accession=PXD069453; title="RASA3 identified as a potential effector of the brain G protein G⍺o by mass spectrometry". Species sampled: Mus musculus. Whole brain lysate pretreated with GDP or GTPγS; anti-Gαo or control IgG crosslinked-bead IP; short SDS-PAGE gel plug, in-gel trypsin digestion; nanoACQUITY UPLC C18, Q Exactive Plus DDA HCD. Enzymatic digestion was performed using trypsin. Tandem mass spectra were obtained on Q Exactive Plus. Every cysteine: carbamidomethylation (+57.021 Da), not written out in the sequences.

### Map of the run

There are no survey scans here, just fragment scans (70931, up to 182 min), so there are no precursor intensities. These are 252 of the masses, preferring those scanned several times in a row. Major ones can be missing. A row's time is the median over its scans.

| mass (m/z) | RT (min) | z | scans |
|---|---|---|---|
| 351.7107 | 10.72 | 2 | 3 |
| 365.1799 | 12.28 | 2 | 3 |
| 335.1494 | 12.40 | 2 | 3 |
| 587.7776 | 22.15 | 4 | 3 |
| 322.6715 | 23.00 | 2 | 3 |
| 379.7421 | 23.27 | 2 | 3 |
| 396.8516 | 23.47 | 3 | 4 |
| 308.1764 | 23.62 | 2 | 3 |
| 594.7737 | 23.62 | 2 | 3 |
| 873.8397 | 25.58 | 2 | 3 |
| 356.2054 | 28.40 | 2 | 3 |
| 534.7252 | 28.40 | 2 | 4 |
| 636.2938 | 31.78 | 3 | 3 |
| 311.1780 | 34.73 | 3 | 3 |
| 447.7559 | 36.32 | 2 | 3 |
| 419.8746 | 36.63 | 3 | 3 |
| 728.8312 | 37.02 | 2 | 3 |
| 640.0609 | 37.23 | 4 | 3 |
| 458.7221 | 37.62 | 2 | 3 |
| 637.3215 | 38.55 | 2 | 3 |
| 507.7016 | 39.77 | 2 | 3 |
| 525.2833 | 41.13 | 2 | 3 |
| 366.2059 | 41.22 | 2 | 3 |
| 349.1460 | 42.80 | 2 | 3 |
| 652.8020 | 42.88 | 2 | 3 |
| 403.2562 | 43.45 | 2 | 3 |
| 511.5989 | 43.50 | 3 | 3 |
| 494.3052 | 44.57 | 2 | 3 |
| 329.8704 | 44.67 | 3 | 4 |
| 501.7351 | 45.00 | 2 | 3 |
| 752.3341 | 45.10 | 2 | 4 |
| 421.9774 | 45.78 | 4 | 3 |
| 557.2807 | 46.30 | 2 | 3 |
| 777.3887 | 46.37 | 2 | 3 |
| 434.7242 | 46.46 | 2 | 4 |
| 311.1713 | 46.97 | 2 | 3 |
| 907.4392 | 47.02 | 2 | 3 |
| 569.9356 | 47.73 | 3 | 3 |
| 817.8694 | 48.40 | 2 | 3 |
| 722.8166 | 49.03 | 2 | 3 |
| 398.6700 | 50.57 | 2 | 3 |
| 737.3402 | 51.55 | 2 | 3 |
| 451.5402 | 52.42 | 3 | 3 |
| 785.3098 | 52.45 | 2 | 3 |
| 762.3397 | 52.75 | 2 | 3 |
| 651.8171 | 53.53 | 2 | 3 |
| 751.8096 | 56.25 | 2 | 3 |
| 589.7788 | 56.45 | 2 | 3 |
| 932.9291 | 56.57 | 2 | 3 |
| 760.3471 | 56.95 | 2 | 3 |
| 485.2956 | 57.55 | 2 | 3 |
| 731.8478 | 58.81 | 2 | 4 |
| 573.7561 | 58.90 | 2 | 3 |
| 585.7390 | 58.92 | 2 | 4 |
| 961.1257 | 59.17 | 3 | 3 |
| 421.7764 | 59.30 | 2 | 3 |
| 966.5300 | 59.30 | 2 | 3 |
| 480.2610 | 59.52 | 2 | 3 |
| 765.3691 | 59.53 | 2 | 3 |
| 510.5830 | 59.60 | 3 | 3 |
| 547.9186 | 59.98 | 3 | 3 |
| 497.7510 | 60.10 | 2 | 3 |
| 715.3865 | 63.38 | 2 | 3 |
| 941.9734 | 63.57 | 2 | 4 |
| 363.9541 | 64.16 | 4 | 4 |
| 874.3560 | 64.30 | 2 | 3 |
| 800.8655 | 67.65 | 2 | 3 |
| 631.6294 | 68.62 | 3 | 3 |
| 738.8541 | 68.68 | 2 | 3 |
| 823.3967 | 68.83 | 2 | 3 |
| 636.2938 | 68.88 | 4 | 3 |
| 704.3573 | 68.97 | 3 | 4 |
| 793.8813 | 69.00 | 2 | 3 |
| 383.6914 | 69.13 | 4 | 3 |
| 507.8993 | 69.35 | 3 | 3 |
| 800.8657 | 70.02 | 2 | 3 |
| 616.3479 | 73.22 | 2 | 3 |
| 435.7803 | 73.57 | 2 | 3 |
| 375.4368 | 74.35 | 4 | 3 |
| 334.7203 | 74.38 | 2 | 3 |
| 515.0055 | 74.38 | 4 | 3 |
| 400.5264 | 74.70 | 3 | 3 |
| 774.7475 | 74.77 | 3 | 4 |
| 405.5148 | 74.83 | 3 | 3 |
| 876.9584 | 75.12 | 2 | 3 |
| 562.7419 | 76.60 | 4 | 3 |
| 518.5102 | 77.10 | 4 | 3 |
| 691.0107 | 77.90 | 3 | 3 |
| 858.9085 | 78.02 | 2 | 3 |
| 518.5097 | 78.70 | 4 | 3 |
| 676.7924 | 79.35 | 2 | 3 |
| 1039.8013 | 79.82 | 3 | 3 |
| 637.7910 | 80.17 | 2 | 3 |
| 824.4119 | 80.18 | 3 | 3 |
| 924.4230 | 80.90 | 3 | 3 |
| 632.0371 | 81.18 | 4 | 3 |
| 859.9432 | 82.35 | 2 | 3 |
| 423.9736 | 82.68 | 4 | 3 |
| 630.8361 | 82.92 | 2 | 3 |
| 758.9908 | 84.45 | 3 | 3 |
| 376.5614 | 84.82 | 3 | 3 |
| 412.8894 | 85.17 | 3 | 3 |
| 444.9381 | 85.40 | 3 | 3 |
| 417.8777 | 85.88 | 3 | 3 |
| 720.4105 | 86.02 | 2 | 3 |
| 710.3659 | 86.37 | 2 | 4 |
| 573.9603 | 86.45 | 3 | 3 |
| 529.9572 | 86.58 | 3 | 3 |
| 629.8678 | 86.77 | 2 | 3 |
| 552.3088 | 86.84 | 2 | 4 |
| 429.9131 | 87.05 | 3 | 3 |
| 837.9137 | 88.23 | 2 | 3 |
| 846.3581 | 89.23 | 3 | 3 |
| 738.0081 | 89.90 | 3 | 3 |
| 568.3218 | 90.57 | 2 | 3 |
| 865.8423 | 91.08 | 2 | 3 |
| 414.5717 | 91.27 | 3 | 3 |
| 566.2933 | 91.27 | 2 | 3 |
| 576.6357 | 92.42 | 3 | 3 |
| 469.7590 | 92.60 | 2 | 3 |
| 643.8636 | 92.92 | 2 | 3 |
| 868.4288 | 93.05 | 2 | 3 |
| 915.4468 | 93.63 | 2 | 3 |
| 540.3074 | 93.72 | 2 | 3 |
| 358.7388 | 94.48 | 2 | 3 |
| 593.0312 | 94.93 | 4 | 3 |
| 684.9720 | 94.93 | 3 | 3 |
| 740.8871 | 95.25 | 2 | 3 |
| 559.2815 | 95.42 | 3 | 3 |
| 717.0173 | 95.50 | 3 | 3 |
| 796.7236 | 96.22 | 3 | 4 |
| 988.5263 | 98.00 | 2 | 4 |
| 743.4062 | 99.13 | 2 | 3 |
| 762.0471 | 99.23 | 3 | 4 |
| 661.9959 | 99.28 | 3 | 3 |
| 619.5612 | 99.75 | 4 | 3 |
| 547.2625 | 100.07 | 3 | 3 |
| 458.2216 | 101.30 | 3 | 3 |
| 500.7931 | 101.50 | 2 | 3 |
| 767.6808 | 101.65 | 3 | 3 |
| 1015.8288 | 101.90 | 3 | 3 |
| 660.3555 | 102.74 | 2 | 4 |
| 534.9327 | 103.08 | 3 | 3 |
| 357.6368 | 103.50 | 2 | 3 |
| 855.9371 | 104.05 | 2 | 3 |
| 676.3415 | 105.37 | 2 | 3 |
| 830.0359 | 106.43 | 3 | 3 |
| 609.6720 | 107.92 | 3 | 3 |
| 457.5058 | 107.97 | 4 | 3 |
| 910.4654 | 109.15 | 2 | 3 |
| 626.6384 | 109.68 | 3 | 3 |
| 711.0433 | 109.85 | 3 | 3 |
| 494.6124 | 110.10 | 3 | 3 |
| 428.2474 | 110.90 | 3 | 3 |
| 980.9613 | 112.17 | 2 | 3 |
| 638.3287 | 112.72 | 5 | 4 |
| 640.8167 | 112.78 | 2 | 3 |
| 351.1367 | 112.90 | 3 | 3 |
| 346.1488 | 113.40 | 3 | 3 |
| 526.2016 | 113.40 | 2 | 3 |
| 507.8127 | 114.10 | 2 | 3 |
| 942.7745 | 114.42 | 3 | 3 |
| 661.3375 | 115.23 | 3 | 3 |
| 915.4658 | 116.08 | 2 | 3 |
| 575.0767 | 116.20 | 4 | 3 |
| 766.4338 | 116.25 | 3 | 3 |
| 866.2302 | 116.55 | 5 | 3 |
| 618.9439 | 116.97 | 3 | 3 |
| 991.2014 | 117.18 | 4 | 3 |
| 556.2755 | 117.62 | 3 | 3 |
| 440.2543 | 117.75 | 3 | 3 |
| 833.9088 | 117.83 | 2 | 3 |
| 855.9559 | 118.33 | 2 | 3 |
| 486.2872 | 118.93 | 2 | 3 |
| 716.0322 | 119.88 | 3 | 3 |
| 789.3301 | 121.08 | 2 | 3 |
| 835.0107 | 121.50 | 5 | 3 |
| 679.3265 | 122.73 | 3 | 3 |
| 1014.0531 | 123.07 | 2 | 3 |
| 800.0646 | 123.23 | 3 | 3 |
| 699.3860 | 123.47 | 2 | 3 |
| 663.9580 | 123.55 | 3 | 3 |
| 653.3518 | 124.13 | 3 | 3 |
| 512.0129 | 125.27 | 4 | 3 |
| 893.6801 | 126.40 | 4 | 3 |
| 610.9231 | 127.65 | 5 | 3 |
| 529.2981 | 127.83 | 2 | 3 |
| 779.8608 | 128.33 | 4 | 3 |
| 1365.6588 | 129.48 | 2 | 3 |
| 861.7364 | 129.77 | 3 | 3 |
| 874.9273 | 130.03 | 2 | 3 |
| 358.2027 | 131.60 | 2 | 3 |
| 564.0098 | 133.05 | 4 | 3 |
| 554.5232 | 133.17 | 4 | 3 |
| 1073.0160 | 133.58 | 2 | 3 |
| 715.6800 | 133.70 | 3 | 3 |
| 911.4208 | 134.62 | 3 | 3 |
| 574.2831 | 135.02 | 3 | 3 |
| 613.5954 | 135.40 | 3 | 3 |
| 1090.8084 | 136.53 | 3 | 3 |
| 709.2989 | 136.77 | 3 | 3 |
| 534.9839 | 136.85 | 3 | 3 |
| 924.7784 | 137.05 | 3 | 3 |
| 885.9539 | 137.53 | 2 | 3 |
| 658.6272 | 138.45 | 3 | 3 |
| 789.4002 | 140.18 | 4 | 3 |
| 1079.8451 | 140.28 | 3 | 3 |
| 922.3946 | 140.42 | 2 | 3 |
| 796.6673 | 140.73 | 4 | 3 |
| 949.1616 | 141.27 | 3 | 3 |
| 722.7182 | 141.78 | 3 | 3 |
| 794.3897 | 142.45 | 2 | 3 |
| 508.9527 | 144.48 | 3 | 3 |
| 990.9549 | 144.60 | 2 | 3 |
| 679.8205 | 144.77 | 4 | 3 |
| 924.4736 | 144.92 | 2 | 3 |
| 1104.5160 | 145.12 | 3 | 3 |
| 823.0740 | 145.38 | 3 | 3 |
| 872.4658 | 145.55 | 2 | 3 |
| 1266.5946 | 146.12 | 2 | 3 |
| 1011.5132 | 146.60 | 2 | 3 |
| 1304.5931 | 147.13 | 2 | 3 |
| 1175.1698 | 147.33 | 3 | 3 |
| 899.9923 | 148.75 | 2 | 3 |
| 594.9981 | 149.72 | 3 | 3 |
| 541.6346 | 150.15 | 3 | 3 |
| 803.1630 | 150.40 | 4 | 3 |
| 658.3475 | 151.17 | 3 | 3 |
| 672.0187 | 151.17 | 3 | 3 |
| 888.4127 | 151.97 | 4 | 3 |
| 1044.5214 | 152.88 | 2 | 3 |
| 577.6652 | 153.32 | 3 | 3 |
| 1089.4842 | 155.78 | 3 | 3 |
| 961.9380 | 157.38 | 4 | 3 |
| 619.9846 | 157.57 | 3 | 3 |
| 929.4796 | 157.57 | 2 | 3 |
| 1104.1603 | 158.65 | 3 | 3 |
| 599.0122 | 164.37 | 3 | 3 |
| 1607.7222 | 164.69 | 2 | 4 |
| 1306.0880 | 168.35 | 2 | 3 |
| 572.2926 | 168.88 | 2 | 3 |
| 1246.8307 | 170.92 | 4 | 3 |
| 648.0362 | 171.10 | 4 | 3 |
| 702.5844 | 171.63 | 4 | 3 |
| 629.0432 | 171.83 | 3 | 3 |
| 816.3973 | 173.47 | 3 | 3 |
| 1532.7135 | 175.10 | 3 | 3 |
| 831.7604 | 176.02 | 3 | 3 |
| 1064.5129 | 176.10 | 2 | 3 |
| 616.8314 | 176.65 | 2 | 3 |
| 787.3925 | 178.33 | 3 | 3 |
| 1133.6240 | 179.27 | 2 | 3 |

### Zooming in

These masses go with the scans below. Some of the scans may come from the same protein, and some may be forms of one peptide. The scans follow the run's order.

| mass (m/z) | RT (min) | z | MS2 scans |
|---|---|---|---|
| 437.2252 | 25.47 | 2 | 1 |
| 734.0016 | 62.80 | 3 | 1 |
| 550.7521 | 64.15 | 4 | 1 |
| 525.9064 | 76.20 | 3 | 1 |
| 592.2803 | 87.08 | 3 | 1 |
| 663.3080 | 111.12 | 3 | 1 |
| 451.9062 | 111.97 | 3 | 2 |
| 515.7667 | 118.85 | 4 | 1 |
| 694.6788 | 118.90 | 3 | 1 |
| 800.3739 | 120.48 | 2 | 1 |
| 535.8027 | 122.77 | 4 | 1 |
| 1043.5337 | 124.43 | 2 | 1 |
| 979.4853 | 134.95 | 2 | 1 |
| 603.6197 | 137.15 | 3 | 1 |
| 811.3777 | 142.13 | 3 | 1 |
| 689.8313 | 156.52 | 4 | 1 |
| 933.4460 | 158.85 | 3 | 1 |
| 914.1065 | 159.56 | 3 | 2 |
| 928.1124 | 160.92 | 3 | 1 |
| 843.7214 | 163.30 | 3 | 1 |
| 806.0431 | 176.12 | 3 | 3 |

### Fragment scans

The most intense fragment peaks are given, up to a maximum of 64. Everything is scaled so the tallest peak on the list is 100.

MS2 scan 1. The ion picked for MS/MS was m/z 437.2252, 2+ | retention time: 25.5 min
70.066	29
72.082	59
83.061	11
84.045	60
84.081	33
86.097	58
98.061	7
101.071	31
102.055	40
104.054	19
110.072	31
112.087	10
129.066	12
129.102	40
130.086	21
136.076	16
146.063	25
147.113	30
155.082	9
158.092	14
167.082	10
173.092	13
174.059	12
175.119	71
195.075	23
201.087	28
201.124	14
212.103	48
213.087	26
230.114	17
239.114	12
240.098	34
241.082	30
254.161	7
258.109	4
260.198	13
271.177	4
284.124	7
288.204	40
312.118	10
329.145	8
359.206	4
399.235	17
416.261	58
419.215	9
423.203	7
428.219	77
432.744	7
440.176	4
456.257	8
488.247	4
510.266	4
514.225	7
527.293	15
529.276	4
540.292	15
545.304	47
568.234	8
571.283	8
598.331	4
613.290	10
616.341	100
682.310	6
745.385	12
Peak labels:
175.12  y(1) +R
288.20  y(2) +L
416.26  y(3) +Q
545.30  y(4) +E
616.34  y(5) +A
745.39  y(6) +E
258.11  b(2) +QE
329.15  b(3) +A
158.09  y(1)-NH3
271.18  y(2)-NH3
399.24  y(3)-NH3
527.29  y(4)-H2O
598.33  y(5)-H2O
240.10  b(2)-H2O
241.08  b(2)-NH3
312.12  b(3)-NH3
440.18  b(4)-H2O
568.23  b(5)-H2O
682.31  b(6)-NH3
101.07  a(1)
230.11  a(2)
428.22  parent-H2O++
173.09  int. EA-CO
201.09  int. EA
84.05  immonium E-H2O
86.10  immonium L/I
102.06  immonium E
112.09  immonium R-NH3
First choice: QEAEQLR (high, 99%)
Protein: Guanine nucleotide-binding protein G(I)/G(S)/G(T) subunit beta-2 (Gnb2, P62880) (or a close relative)

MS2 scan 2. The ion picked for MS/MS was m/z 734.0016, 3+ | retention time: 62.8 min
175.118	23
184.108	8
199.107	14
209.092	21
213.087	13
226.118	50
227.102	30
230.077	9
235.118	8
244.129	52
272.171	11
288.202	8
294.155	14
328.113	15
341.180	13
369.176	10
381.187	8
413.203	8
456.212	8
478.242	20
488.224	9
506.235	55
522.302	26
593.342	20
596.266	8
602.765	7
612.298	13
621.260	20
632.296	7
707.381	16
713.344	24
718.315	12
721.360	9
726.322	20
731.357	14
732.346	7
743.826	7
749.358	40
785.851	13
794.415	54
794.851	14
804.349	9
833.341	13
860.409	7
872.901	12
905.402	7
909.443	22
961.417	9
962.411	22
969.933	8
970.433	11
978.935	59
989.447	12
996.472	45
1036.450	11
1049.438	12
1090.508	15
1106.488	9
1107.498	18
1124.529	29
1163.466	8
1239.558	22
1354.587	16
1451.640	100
Peak labels:
175.12  y(1) +R
288.20  y(2) +L
522.30  y(4) +SF
593.34  y(5) +A
707.38  y(6) +N
794.42  y(7) +S
909.44  y(8) +D
996.47  y(9) +S
1124.53  y(10) +Q
1239.56  y(11) +D
1354.59  y(12) +D
1451.64  y(13) +P
726.32  y(13)++
794.85  y(14)++ +H
872.90  y(16)++ +GV
978.94  y(18)++ +PN(+0.98)
1036.45  y(19)++ +D
244.13  b(2) +KD
341.18  b(3) +P
456.21  b(4) +N(+0.98)
612.30  b(6) +GV
749.36  b(7) +H
602.77  b(11)++
1107.50  y(10)-NH3
785.85  y(14)-H2O++
969.93  y(18)-H2O++
226.12  b(2)-H2O
227.10  b(2)-NH3
721.36  a(7)
213.09  int. DP
235.12  int. HP
294.16  int. GVH
328.11  int. DPN(+0.98)
369.18  int. PN(+0.98)GV
506.24  int. PN(+0.98)GVH
970.43  y(18)-H2O++ 13C
First choice: KDPN(+0.98)GVHPDDQSDSNASFLR (high, 98%)
Protein: Isoform 6 of Ankyrin-2 (Ank2, Q8C8R3-6)

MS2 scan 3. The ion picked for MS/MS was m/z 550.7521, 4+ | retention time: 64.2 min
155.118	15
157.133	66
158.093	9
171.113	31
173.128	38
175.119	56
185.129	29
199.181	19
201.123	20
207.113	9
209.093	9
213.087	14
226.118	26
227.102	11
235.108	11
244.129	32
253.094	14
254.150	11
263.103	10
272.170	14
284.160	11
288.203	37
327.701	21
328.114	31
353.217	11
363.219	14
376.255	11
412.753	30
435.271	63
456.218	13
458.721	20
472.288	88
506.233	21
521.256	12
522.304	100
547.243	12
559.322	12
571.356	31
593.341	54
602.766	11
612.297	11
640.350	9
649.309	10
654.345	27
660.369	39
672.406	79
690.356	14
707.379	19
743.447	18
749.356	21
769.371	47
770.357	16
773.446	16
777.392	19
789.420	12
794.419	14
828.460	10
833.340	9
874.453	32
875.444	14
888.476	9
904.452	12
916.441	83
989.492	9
The same neutral mass as scan 2, in a different charge state. Shared peaks include that scan's b(7), b(11)++, y(1), y(2), y(4), y(5), y(6) and y(7).
Peak labels:
175.12  y(1) +R
288.20  y(2) +L
435.27  y(3) +F
522.30  y(4) +S
593.34  y(5) +A
707.38  y(6) +N
794.42  y(7) +S
244.13  b(2) +KD
612.30  b(6)
749.36  b(7) +H
602.77  b(11)++
158.09  y(1)-NH3
690.36  y(6)-NH3
777.39  y(7)-NH3
226.12  b(2)-H2O
227.10  b(2)-NH3
328.11  int. DPN(+0.98)
506.23  int. PN(+0.98)GVH
First choice: KDPN(+0.98)GVHPDDQSDSNASFLR (fairly high, 90%)
Protein: Isoform 6 of Ankyrin-2 (Ank2, Q8C8R3-6)

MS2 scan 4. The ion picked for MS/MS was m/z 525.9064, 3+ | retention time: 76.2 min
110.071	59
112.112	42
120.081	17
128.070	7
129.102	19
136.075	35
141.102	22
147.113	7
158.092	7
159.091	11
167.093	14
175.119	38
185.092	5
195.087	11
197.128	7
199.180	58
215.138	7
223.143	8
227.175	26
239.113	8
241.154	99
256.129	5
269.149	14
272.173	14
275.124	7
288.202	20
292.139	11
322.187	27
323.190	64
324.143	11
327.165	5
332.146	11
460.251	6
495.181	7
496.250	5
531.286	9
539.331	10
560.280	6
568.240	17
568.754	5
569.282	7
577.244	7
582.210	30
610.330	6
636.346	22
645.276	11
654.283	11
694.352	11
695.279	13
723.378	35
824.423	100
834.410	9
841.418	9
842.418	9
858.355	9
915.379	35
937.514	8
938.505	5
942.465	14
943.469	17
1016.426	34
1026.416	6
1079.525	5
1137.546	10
Peak labels:
175.12  y(1) +R
495.18  y(3) +CC
582.21  y(4) +S
858.36  y(6) +YL
915.38  y(7) +G
1016.43  y(8) +T
577.24  y(9)++ +H
654.28  y(11)++ +PG
269.15  b(2) +(+26.02)-EL
560.28  b(5) +PGH
158.09  y(1)-NH3
568.24  y(9)-H2O++
645.28  y(11)-H2O++
128.07  a(1)
241.15  a(2)
292.14  int. PGH
110.07  immonium H
136.08  immonium Y
First choice: (+26.02)-ELPGHTGYLSCCR (fairly high, 85%)
Protein: Guanine nucleotide-binding protein G(I)/G(S)/G(T) subunit beta-2 (Gnb2, P62880) (or a close relative)

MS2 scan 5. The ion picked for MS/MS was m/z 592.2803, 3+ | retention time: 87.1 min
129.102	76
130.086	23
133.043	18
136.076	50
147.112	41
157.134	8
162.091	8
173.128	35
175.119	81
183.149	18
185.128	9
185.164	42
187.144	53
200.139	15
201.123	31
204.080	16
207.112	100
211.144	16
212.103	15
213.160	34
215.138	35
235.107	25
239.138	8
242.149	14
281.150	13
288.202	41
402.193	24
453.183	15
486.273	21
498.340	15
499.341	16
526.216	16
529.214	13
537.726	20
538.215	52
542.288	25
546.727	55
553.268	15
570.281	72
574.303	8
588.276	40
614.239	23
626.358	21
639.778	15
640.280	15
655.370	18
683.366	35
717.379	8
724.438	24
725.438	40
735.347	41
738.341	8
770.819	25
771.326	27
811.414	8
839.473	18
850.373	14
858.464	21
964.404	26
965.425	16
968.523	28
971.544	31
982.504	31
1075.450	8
Peak labels:
175.12  y(1) +R
588.28  y(4) +SYY
735.35  y(5) +F
850.37  y(6) +D
964.40  y(7) +N
402.19  b(3) +MRN
570.28  b(5) +PA
683.37  b(6) +I
811.41  b(7) +Q
1075.45  y(8)-NH3
542.29  a(5)
655.37  a(6)
136.08  immonium Y
First choice: MRNPAIQNDFSYYR (high, 99%)
Protein: CYFIP-related Rac1 interactor A (Cyria, Q8BHZ0)

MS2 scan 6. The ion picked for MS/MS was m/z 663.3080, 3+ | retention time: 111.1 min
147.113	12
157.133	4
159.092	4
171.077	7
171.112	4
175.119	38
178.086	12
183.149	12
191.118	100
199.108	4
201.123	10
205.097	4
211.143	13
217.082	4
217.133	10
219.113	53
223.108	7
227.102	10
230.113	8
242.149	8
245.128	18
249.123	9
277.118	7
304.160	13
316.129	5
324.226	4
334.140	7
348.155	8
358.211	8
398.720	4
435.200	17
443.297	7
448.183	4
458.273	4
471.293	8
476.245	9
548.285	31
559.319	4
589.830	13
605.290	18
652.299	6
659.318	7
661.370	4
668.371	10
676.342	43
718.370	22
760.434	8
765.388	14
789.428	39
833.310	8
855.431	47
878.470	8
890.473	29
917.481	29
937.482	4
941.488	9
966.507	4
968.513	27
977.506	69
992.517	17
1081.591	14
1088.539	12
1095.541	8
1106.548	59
Peak labels: nothing assigned
First choice: no confident match
A peptide near this m/z would explain some peaks: AFESTLQLMER, 2+, precursor 662.83. Ions: y(1) 175.12, b(2) 219.11, y(2) 304.16, b(3) 348.16, y(3) 435.20, y(4) 548.29, y(5) 676.34, y(6) 789.43, y(7) 890.47, y(8) 977.51, y(9) 1106.55

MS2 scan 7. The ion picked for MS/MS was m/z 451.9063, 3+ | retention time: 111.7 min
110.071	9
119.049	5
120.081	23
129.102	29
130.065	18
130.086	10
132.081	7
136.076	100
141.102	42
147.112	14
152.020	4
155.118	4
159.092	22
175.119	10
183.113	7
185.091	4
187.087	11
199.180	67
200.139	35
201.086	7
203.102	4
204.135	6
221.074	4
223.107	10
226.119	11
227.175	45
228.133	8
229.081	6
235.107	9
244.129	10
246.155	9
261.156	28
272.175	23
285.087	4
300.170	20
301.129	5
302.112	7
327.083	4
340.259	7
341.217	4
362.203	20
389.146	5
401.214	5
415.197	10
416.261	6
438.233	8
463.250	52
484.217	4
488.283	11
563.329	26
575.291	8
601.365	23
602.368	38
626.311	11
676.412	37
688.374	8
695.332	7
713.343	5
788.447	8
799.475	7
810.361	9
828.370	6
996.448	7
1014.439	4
Peak labels:
147.11  y(1) +K
261.16  y(2) +N
362.20  y(3) +T
463.25  y(4) +T
626.31  y(5) +Y
713.34  y(6) +S
828.37  y(7) +D
227.18  b(2) +LI
340.26  b(3) +I
129.10  y(1)-H2O
130.09  y(1)-NH3
244.13  y(2)-NH3
695.33  y(6)-H2O
810.36  y(7)-H2O
996.45  y(8)-H2O
199.18  a(2)
185.09  int. TT-H2O
203.10  int. TT
272.18  int. IW-CO
300.17  int. IW
302.11  int. WD
389.15  int. WDS
415.20  int. IWD
136.08  immonium Y
159.09  immonium W
First choice: LIIWDSYTTNK (high, 99%)
Protein: Guanine nucleotide-binding protein G(I)/G(S)/G(T) subunit beta-2 (Gnb2, P62880) (or a close relative)

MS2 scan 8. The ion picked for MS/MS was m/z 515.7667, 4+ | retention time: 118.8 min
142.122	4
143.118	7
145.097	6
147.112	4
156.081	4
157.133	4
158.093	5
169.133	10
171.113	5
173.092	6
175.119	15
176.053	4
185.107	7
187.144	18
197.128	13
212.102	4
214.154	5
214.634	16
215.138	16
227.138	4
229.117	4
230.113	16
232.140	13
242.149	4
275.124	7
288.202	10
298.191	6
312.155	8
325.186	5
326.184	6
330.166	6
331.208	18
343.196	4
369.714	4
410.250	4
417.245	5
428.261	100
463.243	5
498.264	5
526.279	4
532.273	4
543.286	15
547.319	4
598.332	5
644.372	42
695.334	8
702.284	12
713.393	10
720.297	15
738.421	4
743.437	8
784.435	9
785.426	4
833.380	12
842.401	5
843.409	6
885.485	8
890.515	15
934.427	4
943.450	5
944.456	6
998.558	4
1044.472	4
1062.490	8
Peak labels:
175.12  y(1) +R
232.14  y(2) +G
331.21  y(3) +V
428.26  y(4) +P
214.63  y(4)++
543.29  y(5) +D
713.39  y(7) +GL
784.44  y(8) +A
885.49  y(9) +T
998.56  y(10) +I
720.30  b(7)
833.38  b(8) +L
934.43  b(9) +T
1062.49  b(10) +Q
158.09  y(1)-NH3
410.25  y(4)-H2O
702.28  b(7)-H2O
1044.47  b(10)-H2O
143.12  int. GL-CO
145.10  int. TA-CO
169.13  int. PV-CO
171.11  int. GL
173.09  int. TA
187.14  int. TL-CO
197.13  int. PV
212.10  int. TQ-H2O
214.15  int. QI-CO
215.14  int. TL
229.12  int. LD
230.11  int. TQ
242.15  int. QI
312.16  int. DPV
325.19  int. LTQ-H2O
343.20  int. LTQ
First choice: KACGDSTLTQITAGLDPVGR (high, 99%)
Protein: Guanine nucleotide-binding protein G(I)/G(S)/G(T) subunit beta-2 (Gnb2, P62880)

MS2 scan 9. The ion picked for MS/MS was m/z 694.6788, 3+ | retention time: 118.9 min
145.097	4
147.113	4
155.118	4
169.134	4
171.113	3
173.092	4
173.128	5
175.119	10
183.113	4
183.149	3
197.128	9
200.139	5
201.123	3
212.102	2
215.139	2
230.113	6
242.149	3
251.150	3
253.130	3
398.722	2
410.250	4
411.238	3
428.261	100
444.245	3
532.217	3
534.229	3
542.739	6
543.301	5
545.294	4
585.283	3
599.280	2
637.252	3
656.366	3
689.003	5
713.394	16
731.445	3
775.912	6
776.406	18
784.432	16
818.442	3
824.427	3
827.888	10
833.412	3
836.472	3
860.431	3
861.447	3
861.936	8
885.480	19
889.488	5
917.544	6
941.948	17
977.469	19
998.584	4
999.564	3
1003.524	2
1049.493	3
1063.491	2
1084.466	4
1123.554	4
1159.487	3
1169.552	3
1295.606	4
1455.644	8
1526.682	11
Peak labels: nothing assigned
First choice: not identified

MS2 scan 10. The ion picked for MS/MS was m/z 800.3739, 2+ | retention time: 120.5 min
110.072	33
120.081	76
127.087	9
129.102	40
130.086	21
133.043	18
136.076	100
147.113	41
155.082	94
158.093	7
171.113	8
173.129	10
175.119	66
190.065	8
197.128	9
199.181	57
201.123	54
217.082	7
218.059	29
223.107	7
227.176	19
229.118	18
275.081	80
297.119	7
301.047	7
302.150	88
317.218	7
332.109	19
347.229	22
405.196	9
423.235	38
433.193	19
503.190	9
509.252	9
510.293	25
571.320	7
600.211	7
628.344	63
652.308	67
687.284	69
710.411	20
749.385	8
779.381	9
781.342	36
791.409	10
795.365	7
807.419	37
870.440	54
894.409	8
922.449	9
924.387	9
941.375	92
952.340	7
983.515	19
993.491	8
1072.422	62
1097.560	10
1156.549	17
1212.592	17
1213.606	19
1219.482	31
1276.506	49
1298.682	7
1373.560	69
Peak labels:
147.11  y(1) +K
347.23  y(3) +SL
510.29  y(4) +Y
710.41  y(6) +SI
870.44  y(7) +C
983.52  y(8) +I
1097.56  y(9) +N
1212.59  y(10) +D
218.06  b(2) +CG
275.08  b(3) +G
503.19  b(5) +LD
129.10  y(1)-H2O
130.09  y(1)-NH3
600.21  b(6)-NH3
133.04  a(1)
190.07  a(2)
136.08  immonium Y
1213.61  y(10) 13C
First choice: CGGLDNICSIYSLK (high, 99%)
Protein: Guanine nucleotide-binding protein G(I)/G(S)/G(T) subunit beta-2 (Gnb2, P62880)

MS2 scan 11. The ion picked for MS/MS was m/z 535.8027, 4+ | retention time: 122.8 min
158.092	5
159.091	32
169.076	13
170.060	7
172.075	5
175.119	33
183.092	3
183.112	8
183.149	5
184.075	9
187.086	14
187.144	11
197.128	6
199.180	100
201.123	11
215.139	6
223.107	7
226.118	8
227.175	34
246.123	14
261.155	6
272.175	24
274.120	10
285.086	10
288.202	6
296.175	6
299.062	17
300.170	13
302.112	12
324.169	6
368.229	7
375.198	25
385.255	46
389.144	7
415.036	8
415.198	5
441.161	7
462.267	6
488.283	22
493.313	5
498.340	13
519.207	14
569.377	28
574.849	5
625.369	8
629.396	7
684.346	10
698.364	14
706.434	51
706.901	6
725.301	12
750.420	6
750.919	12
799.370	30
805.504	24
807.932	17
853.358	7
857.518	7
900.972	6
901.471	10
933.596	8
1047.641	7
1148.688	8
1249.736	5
Against scan 7, this peptide measures about 786.48 Da heavier. Recurring here: scan 7's b(2). Shifted by that mass: that scan's y(1) to 933.60 (y(8) here), y(2) to 1047.64 (y(9) here), y(3) to 1148.69 (y(10) here), y(4) to 1249.74 (y(11) here).
Peak labels:
175.12  y(1) +R
288.20  y(2) +L
385.26  y(3) +P
498.34  y(4) +I
569.38  y(5) +A
706.43  y(6) +H
805.50  y(7) +V
933.60  y(8) +K
1047.64  y(9) +N
1148.69  y(10) +T
574.85  y(10)++
1249.74  y(11) +T
625.37  y(11)++
706.90  y(12)++ +Y
750.42  y(13)++ +S
807.93  y(14)++ +D
900.97  y(15)++ +W
227.18  b(2) +LI
158.09  y(1)-NH3
368.23  y(3)-NH3
199.18  a(2)
272.18  int. IW-CO
274.12  int. WD-CO
300.17  int. IW
302.11  int. WD
389.14  int. WDS
415.20  int. IWD
159.09  immonium W
901.47  y(15)++ 13C
First choice: LIIWDSYTTNKVHAIPLR (high, 99%)
Protein: Guanine nucleotide-binding protein G(I)/G(S)/G(T) subunit beta-2 (Gnb2, P62880) (or a close relative)

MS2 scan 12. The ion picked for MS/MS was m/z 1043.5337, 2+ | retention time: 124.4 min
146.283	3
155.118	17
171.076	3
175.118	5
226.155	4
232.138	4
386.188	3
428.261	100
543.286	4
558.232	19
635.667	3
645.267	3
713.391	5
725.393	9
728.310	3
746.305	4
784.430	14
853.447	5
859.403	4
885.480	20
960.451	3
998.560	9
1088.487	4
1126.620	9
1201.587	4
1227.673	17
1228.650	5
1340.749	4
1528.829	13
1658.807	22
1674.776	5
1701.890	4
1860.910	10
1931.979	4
Against scan 8, this peptide measures about 26.02 Da heavier. The peaks in common include that scan's y(1), y(2), y(4), y(5), y(7), y(8), y(9) and y(10). Moved by the same mass: scan 8's b(7) to 746.31, b(8) to 859.40, b(9) to 960.45.
Peak labels:
175.12  y(1) +R
232.14  y(2) +G
428.26  y(4) +PV
543.29  y(5) +D
713.39  y(7) +GL
784.43  y(8) +A
885.48  y(9) +T
998.56  y(10) +I
1126.62  y(11) +Q
1227.67  y(12) +T
1340.75  y(13) +L
1528.83  y(15) +ST
1860.91  y(18) +CGD
155.12  b(1) +(+26.02)-K
226.16  b(2) +A
386.19  b(3) +C
558.23  b(5) +GD
645.27  b(6) +S
746.31  b(7) +T
859.40  b(8) +L
960.45  b(9) +T
1201.59  b(11) +QI
1658.81  b(16)
728.31  b(7)-H2O
First choice: (+26.02)-KACGDSTLTQITAGLDPVGR (fairly high, 90%)
Protein: Guanine nucleotide-binding protein G(I)/G(S)/G(T) subunit beta-2 (Gnb2, P62880)

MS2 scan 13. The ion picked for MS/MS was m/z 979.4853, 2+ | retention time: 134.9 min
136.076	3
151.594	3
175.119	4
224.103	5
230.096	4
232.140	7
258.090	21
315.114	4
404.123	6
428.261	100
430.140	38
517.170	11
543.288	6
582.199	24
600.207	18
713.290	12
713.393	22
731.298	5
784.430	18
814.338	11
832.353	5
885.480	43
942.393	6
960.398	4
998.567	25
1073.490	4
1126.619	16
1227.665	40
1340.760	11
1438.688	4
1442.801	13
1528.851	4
Relative to scan 12, this peptide measures about 128.10 Da lighter. Recurring here: that scan's y(5), y(7), y(8), y(9), y(10), y(11), y(12) and y(13). Shifted by that mass: scan 12's b(3) to 258.09 (b(2) here), b(5) to 430.14 (b(4) here), b(6) to 517.17 (b(5) here), b(8) to 731.30 (b(7) here), b(9) to 832.35 (b(8) here).
Peak labels:
175.12  y(1) +R
232.14  y(2) +G
428.26  y(4) +PV
543.29  y(5) +D
713.39  y(7) +GL
784.43  y(8) +A
885.48  y(9) +T
998.57  y(10) +I
1126.62  y(11) +Q
1227.67  y(12) +T
1340.76  y(13) +L
258.09  b(2) +(+26.02)-AC
315.11  b(3) +G
430.14  b(4) +D
517.17  b(5) +S
731.30  b(7) +TL
832.35  b(8) +T
960.40  b(9) +Q
1073.49  b(10) +I
600.21  b(6)-H2O
713.29  b(7)-H2O
814.34  b(8)-H2O
942.39  b(9)-H2O
230.10  a(2)
First choice: (+26.02)-ACGDSTLTQITAGLDPVGR (fairly high, 90%)
Protein: Guanine nucleotide-binding protein G(I)/G(S)/G(T) subunit beta-2 (Gnb2, P62880)

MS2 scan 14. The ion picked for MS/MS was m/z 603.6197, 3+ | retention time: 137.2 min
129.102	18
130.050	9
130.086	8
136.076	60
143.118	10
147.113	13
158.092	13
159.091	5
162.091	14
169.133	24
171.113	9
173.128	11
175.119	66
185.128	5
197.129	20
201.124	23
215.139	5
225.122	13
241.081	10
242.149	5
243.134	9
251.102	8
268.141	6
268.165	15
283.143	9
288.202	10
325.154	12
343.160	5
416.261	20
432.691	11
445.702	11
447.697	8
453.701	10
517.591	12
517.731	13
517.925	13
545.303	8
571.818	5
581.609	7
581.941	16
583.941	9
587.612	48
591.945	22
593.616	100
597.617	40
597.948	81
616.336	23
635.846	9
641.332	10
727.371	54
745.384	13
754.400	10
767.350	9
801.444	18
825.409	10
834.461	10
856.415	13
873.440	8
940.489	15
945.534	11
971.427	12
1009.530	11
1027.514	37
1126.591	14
Against scan 1, this peptide measures about 935.40 Da heavier. The peaks in common include that scan's y(1), y(2), y(3), y(4), y(5) and y(6).
Peak labels:
175.12  y(1) +R
288.20  y(2) +L
416.26  y(3) +Q
545.30  y(4) +E
616.34  y(5) +A
745.38  y(6) +E
873.44  y(7) +Q
571.82  y(9)++ +LR
635.85  y(10)++ +Q
158.09  y(1)-NH3
727.37  y(6)-H2O
856.42  y(7)-NH3
597.62  parent-H2O+++
597.95  parent-NH3+++
First choice: S(+79.97)ELEQLRQEAEQLR (fairly high, 95%)
Protein: Guanine nucleotide-binding protein G(I)/G(S)/G(T) subunit beta-2 (Gnb2, P62880) (or a close relative)

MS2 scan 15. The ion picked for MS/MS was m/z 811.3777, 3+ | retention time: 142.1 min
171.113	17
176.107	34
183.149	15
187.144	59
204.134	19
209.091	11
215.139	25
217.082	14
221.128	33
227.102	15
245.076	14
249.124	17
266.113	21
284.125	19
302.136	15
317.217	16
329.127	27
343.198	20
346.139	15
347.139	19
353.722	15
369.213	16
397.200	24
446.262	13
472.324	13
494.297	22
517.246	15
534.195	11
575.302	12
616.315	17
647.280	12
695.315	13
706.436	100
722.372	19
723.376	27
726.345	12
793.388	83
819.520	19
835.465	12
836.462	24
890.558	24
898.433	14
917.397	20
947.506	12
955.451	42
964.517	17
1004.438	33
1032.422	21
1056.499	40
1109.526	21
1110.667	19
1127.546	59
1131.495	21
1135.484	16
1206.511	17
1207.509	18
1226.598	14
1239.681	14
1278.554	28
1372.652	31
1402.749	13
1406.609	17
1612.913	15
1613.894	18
Peak labels:
204.13  y(3)++ +FLK
494.30  y(4) +S
898.43  y(7) +SW(+15.99)D
955.45  y(8) +G
1056.50  y(9) +T
1127.55  y(10) +A
1226.60  y(11) +V
347.14  b(3) +VSC
517.25  b(5) +LG
616.32  b(6) +V
1004.44  b(10)
1135.48  b(11) +M
1206.51  b(12) +A
793.39  y(6)-H2O
397.20  y(6)-H2O++
1109.53  y(10)-H2O
329.13  b(3)-H2O
343.20  int. AVAT
1207.51  b(12) 13C
First choice: VSCLGVTDDGMAVATGSW(+15.99)DSFLK (medium, 70%)
Protein: Guanine nucleotide-binding protein G(I)/G(S)/G(T) subunit beta-2 (Gnb2, P62880) (or a close relative), if the peptide is right

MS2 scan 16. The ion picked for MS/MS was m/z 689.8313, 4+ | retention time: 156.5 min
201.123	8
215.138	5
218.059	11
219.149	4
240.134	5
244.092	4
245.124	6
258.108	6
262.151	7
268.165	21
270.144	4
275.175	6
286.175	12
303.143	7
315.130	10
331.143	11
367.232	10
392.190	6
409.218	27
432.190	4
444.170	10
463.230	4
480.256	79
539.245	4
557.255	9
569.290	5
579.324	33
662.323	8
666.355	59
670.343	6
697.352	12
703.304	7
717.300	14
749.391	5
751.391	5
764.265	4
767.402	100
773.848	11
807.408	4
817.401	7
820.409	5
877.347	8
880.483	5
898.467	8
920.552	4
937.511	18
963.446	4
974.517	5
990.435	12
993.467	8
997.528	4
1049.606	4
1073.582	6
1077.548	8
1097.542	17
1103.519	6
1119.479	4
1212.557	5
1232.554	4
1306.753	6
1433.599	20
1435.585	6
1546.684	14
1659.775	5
Peak labels:
262.15  y(2) +SR
409.22  y(3) +F
480.26  y(4) +A
579.32  y(5) +V
666.36  y(6) +S
767.40  y(7) +T
880.48  y(8) +I
937.51  y(9) +G
1097.54  y(10) +C
315.13  b(3) +ADQ
444.17  b(4) +E
557.26  b(5) +L
670.34  b(6) +L
1433.60  b(12)
717.30  b(12)++
1546.68  b(13) +I
773.85  b(13)++
1659.78  b(14) +I
245.12  y(2)-NH3
392.19  y(3)-NH3
463.23  y(4)-NH3
749.39  y(7)-H2O
539.25  b(5)-H2O
215.14  int. IT
218.06  int. CG
244.09  int. DQ
258.11  int. QE
331.14  int. ICG
432.19  int. CGIT
First choice: ADQELLM(+15.99)YSHDNIICGITSVAFSR (high, 99%)
Protein: Guanine nucleotide-binding protein G(I)/G(S)/G(T) subunit beta-2 (Gnb2, P62880)

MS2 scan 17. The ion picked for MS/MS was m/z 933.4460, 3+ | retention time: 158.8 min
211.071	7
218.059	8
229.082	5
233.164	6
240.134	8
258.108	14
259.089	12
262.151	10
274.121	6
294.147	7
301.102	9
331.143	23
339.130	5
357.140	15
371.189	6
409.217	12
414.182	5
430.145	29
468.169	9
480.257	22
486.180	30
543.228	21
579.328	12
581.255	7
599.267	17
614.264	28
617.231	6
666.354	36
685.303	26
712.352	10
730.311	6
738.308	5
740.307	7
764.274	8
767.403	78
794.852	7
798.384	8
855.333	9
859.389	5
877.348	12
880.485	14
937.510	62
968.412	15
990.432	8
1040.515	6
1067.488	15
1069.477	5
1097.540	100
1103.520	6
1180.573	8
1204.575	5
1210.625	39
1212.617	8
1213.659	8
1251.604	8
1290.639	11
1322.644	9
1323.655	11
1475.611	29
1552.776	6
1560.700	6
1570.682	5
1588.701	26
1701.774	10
Peak labels:
262.15  y(2) +SR
409.22  y(3) +F
480.26  y(4) +A
579.33  y(5) +V
666.35  y(6) +S
767.40  y(7) +T
880.49  y(8) +I
937.51  y(9) +G
1097.54  y(10) +C
1210.63  y(11) +I
1552.78  y(14) +DNI
229.08  b(2) +(+42.01)-AD
357.14  b(3) +Q
486.18  b(4) +E
599.27  b(5) +L
712.35  b(6) +L
859.39  b(7) +M(+15.99)
1475.61  b(12)
738.31  b(12)++
1588.70  b(13) +I
794.85  b(13)++
1701.77  b(14) +I
211.07  b(2)-H2O
339.13  b(3)-H2O
468.17  b(4)-H2O
581.26  b(5)-H2O
1570.68  b(13)-H2O
1560.70  a(13)
218.06  int. CG
258.11  int. QE
274.12  int. IC
331.14  int. ICG
371.19  int. QEL
First choice: (+42.01)-ADQELLM(+15.99)YSHDNIICGITSVAFSR (low, 40%)
Protein: Guanine nucleotide-binding protein G(I)/G(S)/G(T) subunit beta-2 (Gnb2, P62880), if the peptide is right

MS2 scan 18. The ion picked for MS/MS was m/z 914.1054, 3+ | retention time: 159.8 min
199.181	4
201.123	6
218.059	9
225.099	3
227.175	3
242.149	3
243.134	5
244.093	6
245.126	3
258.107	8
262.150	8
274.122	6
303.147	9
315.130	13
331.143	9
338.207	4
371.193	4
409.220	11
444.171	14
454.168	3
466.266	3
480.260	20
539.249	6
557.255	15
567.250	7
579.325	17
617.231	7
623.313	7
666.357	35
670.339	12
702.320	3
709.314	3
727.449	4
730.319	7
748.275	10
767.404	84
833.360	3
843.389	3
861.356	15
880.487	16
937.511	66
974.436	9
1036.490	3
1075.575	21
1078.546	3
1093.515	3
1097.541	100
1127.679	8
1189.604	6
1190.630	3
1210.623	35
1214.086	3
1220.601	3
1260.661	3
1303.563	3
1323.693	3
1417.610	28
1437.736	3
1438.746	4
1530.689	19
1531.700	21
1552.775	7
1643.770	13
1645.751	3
Relative to scan 16, this peptide measures about 16.00 Da lighter. Recurring here: scan 16's y(3), y(4), y(5), y(6), y(7), y(8), y(9) and y(10). Moved by the same mass, divided by the ion's charge: that scan's b(12) to 1417.61, b(12)++ to 709.31, b(13) to 1530.69, b(14) to 1643.77.
Peak labels:
262.15  y(2) +SR
409.22  y(3) +F
480.26  y(4) +A
579.33  y(5) +V
666.36  y(6) +S
767.40  y(7) +T
880.49  y(8) +I
937.51  y(9) +G
1097.54  y(10) +C
1210.62  y(11) +I
1437.74  y(13) +NI
1552.78  y(14) +D
315.13  b(3) +ADQ
444.17  b(4) +E
557.26  b(5) +L
670.34  b(6) +L
1303.56  b(11)
1417.61  b(12) +N
709.31  b(12)++
1530.69  b(13) +I
1643.77  b(14) +I
245.13  y(2)-NH3
539.25  b(5)-H2O
199.18  int. LL-CO
218.06  int. CG
225.10  int. SH
227.18  int. LL
243.13  int. EL
244.09  int. DQ
258.11  int. QE
274.12  int. IC
331.14  int. ICG
371.19  int. QEL
454.17  int. SHDN
1438.75  y(13) 13C
1531.70  b(13) 13C
First choice: ADQELLMYSHDNIICGITSVAFSR (high, 99%)
Protein: Guanine nucleotide-binding protein G(I)/G(S)/G(T) subunit beta-2 (Gnb2, P62880)

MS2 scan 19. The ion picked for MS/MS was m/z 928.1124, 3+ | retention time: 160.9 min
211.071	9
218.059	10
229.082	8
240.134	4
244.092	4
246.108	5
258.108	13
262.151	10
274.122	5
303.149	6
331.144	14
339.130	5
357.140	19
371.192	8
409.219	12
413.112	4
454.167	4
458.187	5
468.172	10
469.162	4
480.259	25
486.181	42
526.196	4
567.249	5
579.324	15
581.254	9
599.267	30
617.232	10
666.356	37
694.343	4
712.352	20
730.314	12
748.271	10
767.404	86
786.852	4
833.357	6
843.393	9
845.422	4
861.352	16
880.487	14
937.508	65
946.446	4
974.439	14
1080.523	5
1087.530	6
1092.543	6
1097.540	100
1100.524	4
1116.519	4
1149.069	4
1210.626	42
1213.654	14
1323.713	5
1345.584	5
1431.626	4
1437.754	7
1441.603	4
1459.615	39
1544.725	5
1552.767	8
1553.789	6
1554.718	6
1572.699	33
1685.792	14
Peak labels:
262.15  y(2) +SR
409.22  y(3) +F
480.26  y(4) +A
579.32  y(5) +V
666.36  y(6) +S
767.40  y(7) +T
880.49  y(8) +I
937.51  y(9) +G
1097.54  y(10) +C
1210.63  y(11) +I
1323.71  y(12) +I
1437.75  y(13) +N
1552.77  y(14) +D
845.42  y(15)++ +H
1149.07  y(20)++
229.08  b(2) +(+42.01)-AD
357.14  b(3) +Q
486.18  b(4) +E
599.27  b(5) +L
712.35  b(6) +L
843.39  b(7) +M
1345.58  b(11)
1459.62  b(12) +N
730.31  b(12)++
1572.70  b(13) +I
786.85  b(13)++
1685.79  b(14) +I
1080.52  y(10)-NH3
211.07  b(2)-H2O
339.13  b(3)-H2O
468.17  b(4)-H2O
581.25  b(5)-H2O
694.34  b(6)-H2O
1441.60  b(12)-H2O
458.19  a(4)
1431.63  a(12)
218.06  int. CG
244.09  int. DQ
258.11  int. QE
274.12  int. IC
331.14  int. ICG
371.19  int. QEL
454.17  int. SHDN
First choice: (+42.01)-ADQELLMYSHDNIICGITSVAFSR (low, 40%)
Protein: Guanine nucleotide-binding protein G(I)/G(S)/G(T) subunit beta-2 (Gnb2, P62880), if the peptide is right

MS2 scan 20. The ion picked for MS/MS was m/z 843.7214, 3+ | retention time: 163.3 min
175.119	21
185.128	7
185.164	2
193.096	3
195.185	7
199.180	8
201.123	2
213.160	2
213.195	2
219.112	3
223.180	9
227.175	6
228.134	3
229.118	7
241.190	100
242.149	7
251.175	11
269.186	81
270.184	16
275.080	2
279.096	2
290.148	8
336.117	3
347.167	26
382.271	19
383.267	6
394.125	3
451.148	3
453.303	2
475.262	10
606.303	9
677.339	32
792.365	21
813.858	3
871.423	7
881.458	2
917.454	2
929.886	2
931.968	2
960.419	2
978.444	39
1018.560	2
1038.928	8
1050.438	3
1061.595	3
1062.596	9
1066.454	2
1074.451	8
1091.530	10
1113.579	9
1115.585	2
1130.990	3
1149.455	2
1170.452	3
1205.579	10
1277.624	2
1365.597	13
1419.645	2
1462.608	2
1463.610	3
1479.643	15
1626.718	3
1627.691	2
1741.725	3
Peak labels:
175.12  y(1) +R
290.15  y(2) +D
347.17  y(3) +G
475.26  y(4) +K
606.30  y(5) +M
677.34  y(6) +A
792.37  y(7) +D
978.44  y(8) +W
1091.53  y(9) +I
1205.58  y(10) +N
1365.60  y(11) +C
1479.64  y(12) +N
1626.72  y(13) +F
813.86  y(13)++
1741.73  y(14) +D
1038.93  y(17)++ +GYD
1074.45  y(18)++ +A
1130.99  y(19)++ +L
269.19  b(2) +(+42.01)-LL
382.27  b(3) +L
453.30  b(4) +A
1462.61  y(12)-NH3
251.18  b(2)-H2O
241.19  a(2)
185.13  int. LA
199.18  int. LL-CO
227.18  int. LL
228.13  int. NI
242.15  int. LAG
275.08  int. NC
279.10  int. YD
336.12  int. GYD
394.13  int. YDD
451.15  int. GYDD
1463.61  y(12)-NH3 13C
First choice: (+42.01)-LLLAGYDDFNCNIWDAMKGDR (fairly high, 85%)
Protein: Guanine nucleotide-binding protein G(I)/G(S)/G(T) subunit beta-2 (Gnb2, P62880)

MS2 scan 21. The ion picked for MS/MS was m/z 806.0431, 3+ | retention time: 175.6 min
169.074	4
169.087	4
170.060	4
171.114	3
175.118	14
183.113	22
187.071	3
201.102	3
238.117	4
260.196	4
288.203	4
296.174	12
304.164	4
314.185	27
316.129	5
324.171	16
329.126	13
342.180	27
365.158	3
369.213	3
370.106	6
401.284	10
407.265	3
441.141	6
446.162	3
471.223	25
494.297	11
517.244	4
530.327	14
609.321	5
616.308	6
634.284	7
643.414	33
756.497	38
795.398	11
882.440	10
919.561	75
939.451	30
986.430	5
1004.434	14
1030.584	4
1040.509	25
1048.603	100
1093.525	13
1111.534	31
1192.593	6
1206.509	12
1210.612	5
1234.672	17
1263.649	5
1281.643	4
Peak labels:
260.20  y(2) +LK
407.27  y(3) +F
494.30  y(4) +S
609.32  y(5) +D
795.40  y(6) +W
882.44  y(7) +S
939.45  y(8) +G
1040.51  y(9) +T
1111.53  y(10) +A
1210.61  y(11) +V
1281.64  y(12) +A
517.24  b(5)
616.31  b(6) +V
1004.43  b(10)
1206.51  b(12) +MA
1093.53  y(10)-H2O
1192.59  y(11)-H2O
1263.65  y(12)-H2O
329.13  b(3)-H2O
986.43  b(10)-H2O
First choice: VSCLGVTDDGMAVATGSWDSFLK (high, 99%)
Protein: Guanine nucleotide-binding protein G(I)/G(S)/G(T) subunit beta-2 (Gnb2, P62880) (or a close relative)

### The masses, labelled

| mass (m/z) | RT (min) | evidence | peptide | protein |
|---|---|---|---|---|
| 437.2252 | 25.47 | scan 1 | QEAEQLR | Gnb2 (or a close relative) |
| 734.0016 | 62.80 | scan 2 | KDPN(+0.98)GVHPDDQSDSNASFLR | Ank2 |
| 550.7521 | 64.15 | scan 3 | KDPN(+0.98)GVHPDDQSDSNASFLR | Ank2 |
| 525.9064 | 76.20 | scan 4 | (+26.02)-ELPGHTGYLSCCR | Gnb2 (or a close relative) |
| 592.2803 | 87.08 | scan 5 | MRNPAIQNDFSYYR | Cyria |
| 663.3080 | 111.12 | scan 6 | unassigned | - |
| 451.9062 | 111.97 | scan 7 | LIIWDSYTTNK | Gnb2 (or a close relative) |
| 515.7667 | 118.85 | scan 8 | KACGDSTLTQITAGLDPVGR | Gnb2 |
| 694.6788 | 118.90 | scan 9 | unassigned | - |
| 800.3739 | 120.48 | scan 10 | CGGLDNICSIYSLK | Gnb2 |
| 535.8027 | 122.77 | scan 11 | LIIWDSYTTNKVHAIPLR | Gnb2 (or a close relative) |
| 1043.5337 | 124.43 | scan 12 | (+26.02)-KACGDSTLTQITAGLDPVGR | Gnb2 |
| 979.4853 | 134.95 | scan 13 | (+26.02)-ACGDSTLTQITAGLDPVGR | Gnb2 |
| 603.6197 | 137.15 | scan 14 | S(+79.97)ELEQLRQEAEQLR | Gnb2 (or a close relative) |
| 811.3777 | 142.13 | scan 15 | VSCLGVTDDGMAVATGSW(+15.99)DSFLK (uncertain) | Gnb2 (or a close relative), if the peptide is right |
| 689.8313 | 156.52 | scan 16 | ADQELLM(+15.99)YSHDNIICGITSVAFSR | Gnb2 |
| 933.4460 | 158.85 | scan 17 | (+42.01)-ADQELLM(+15.99)YSHDNIICGITSVAFSR (only a guess) | Gnb2, if the peptide is right |
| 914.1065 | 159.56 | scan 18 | ADQELLMYSHDNIICGITSVAFSR | Gnb2 |
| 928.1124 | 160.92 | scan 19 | (+42.01)-ADQELLMYSHDNIICGITSVAFSR (only a guess) | Gnb2, if the peptide is right |
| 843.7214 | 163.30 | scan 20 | (+42.01)-LLLAGYDDFNCNIWDAMKGDR | Gnb2 |
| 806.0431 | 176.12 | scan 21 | VSCLGVTDDGMAVATGSWDSFLK | Gnb2 (or a close relative) |

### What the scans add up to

- Scans 1, 4, 7, 8, 10, 11, 12, 13, 14, 16, 18, 20 and 21: 11 peptides of Guanine nucleotide-binding protein G(I)/G(S)/G(T) subunit beta-2 (Gnb2, P62880). These scans cover residues 2-15, 23-42, 79-96, 114-127, 138-150, 257-280, 284-304 and 315-337 of its 340 residues. 6 of the peptides could also come from a close relative. Scans 15, 17 and 19 may belong here too.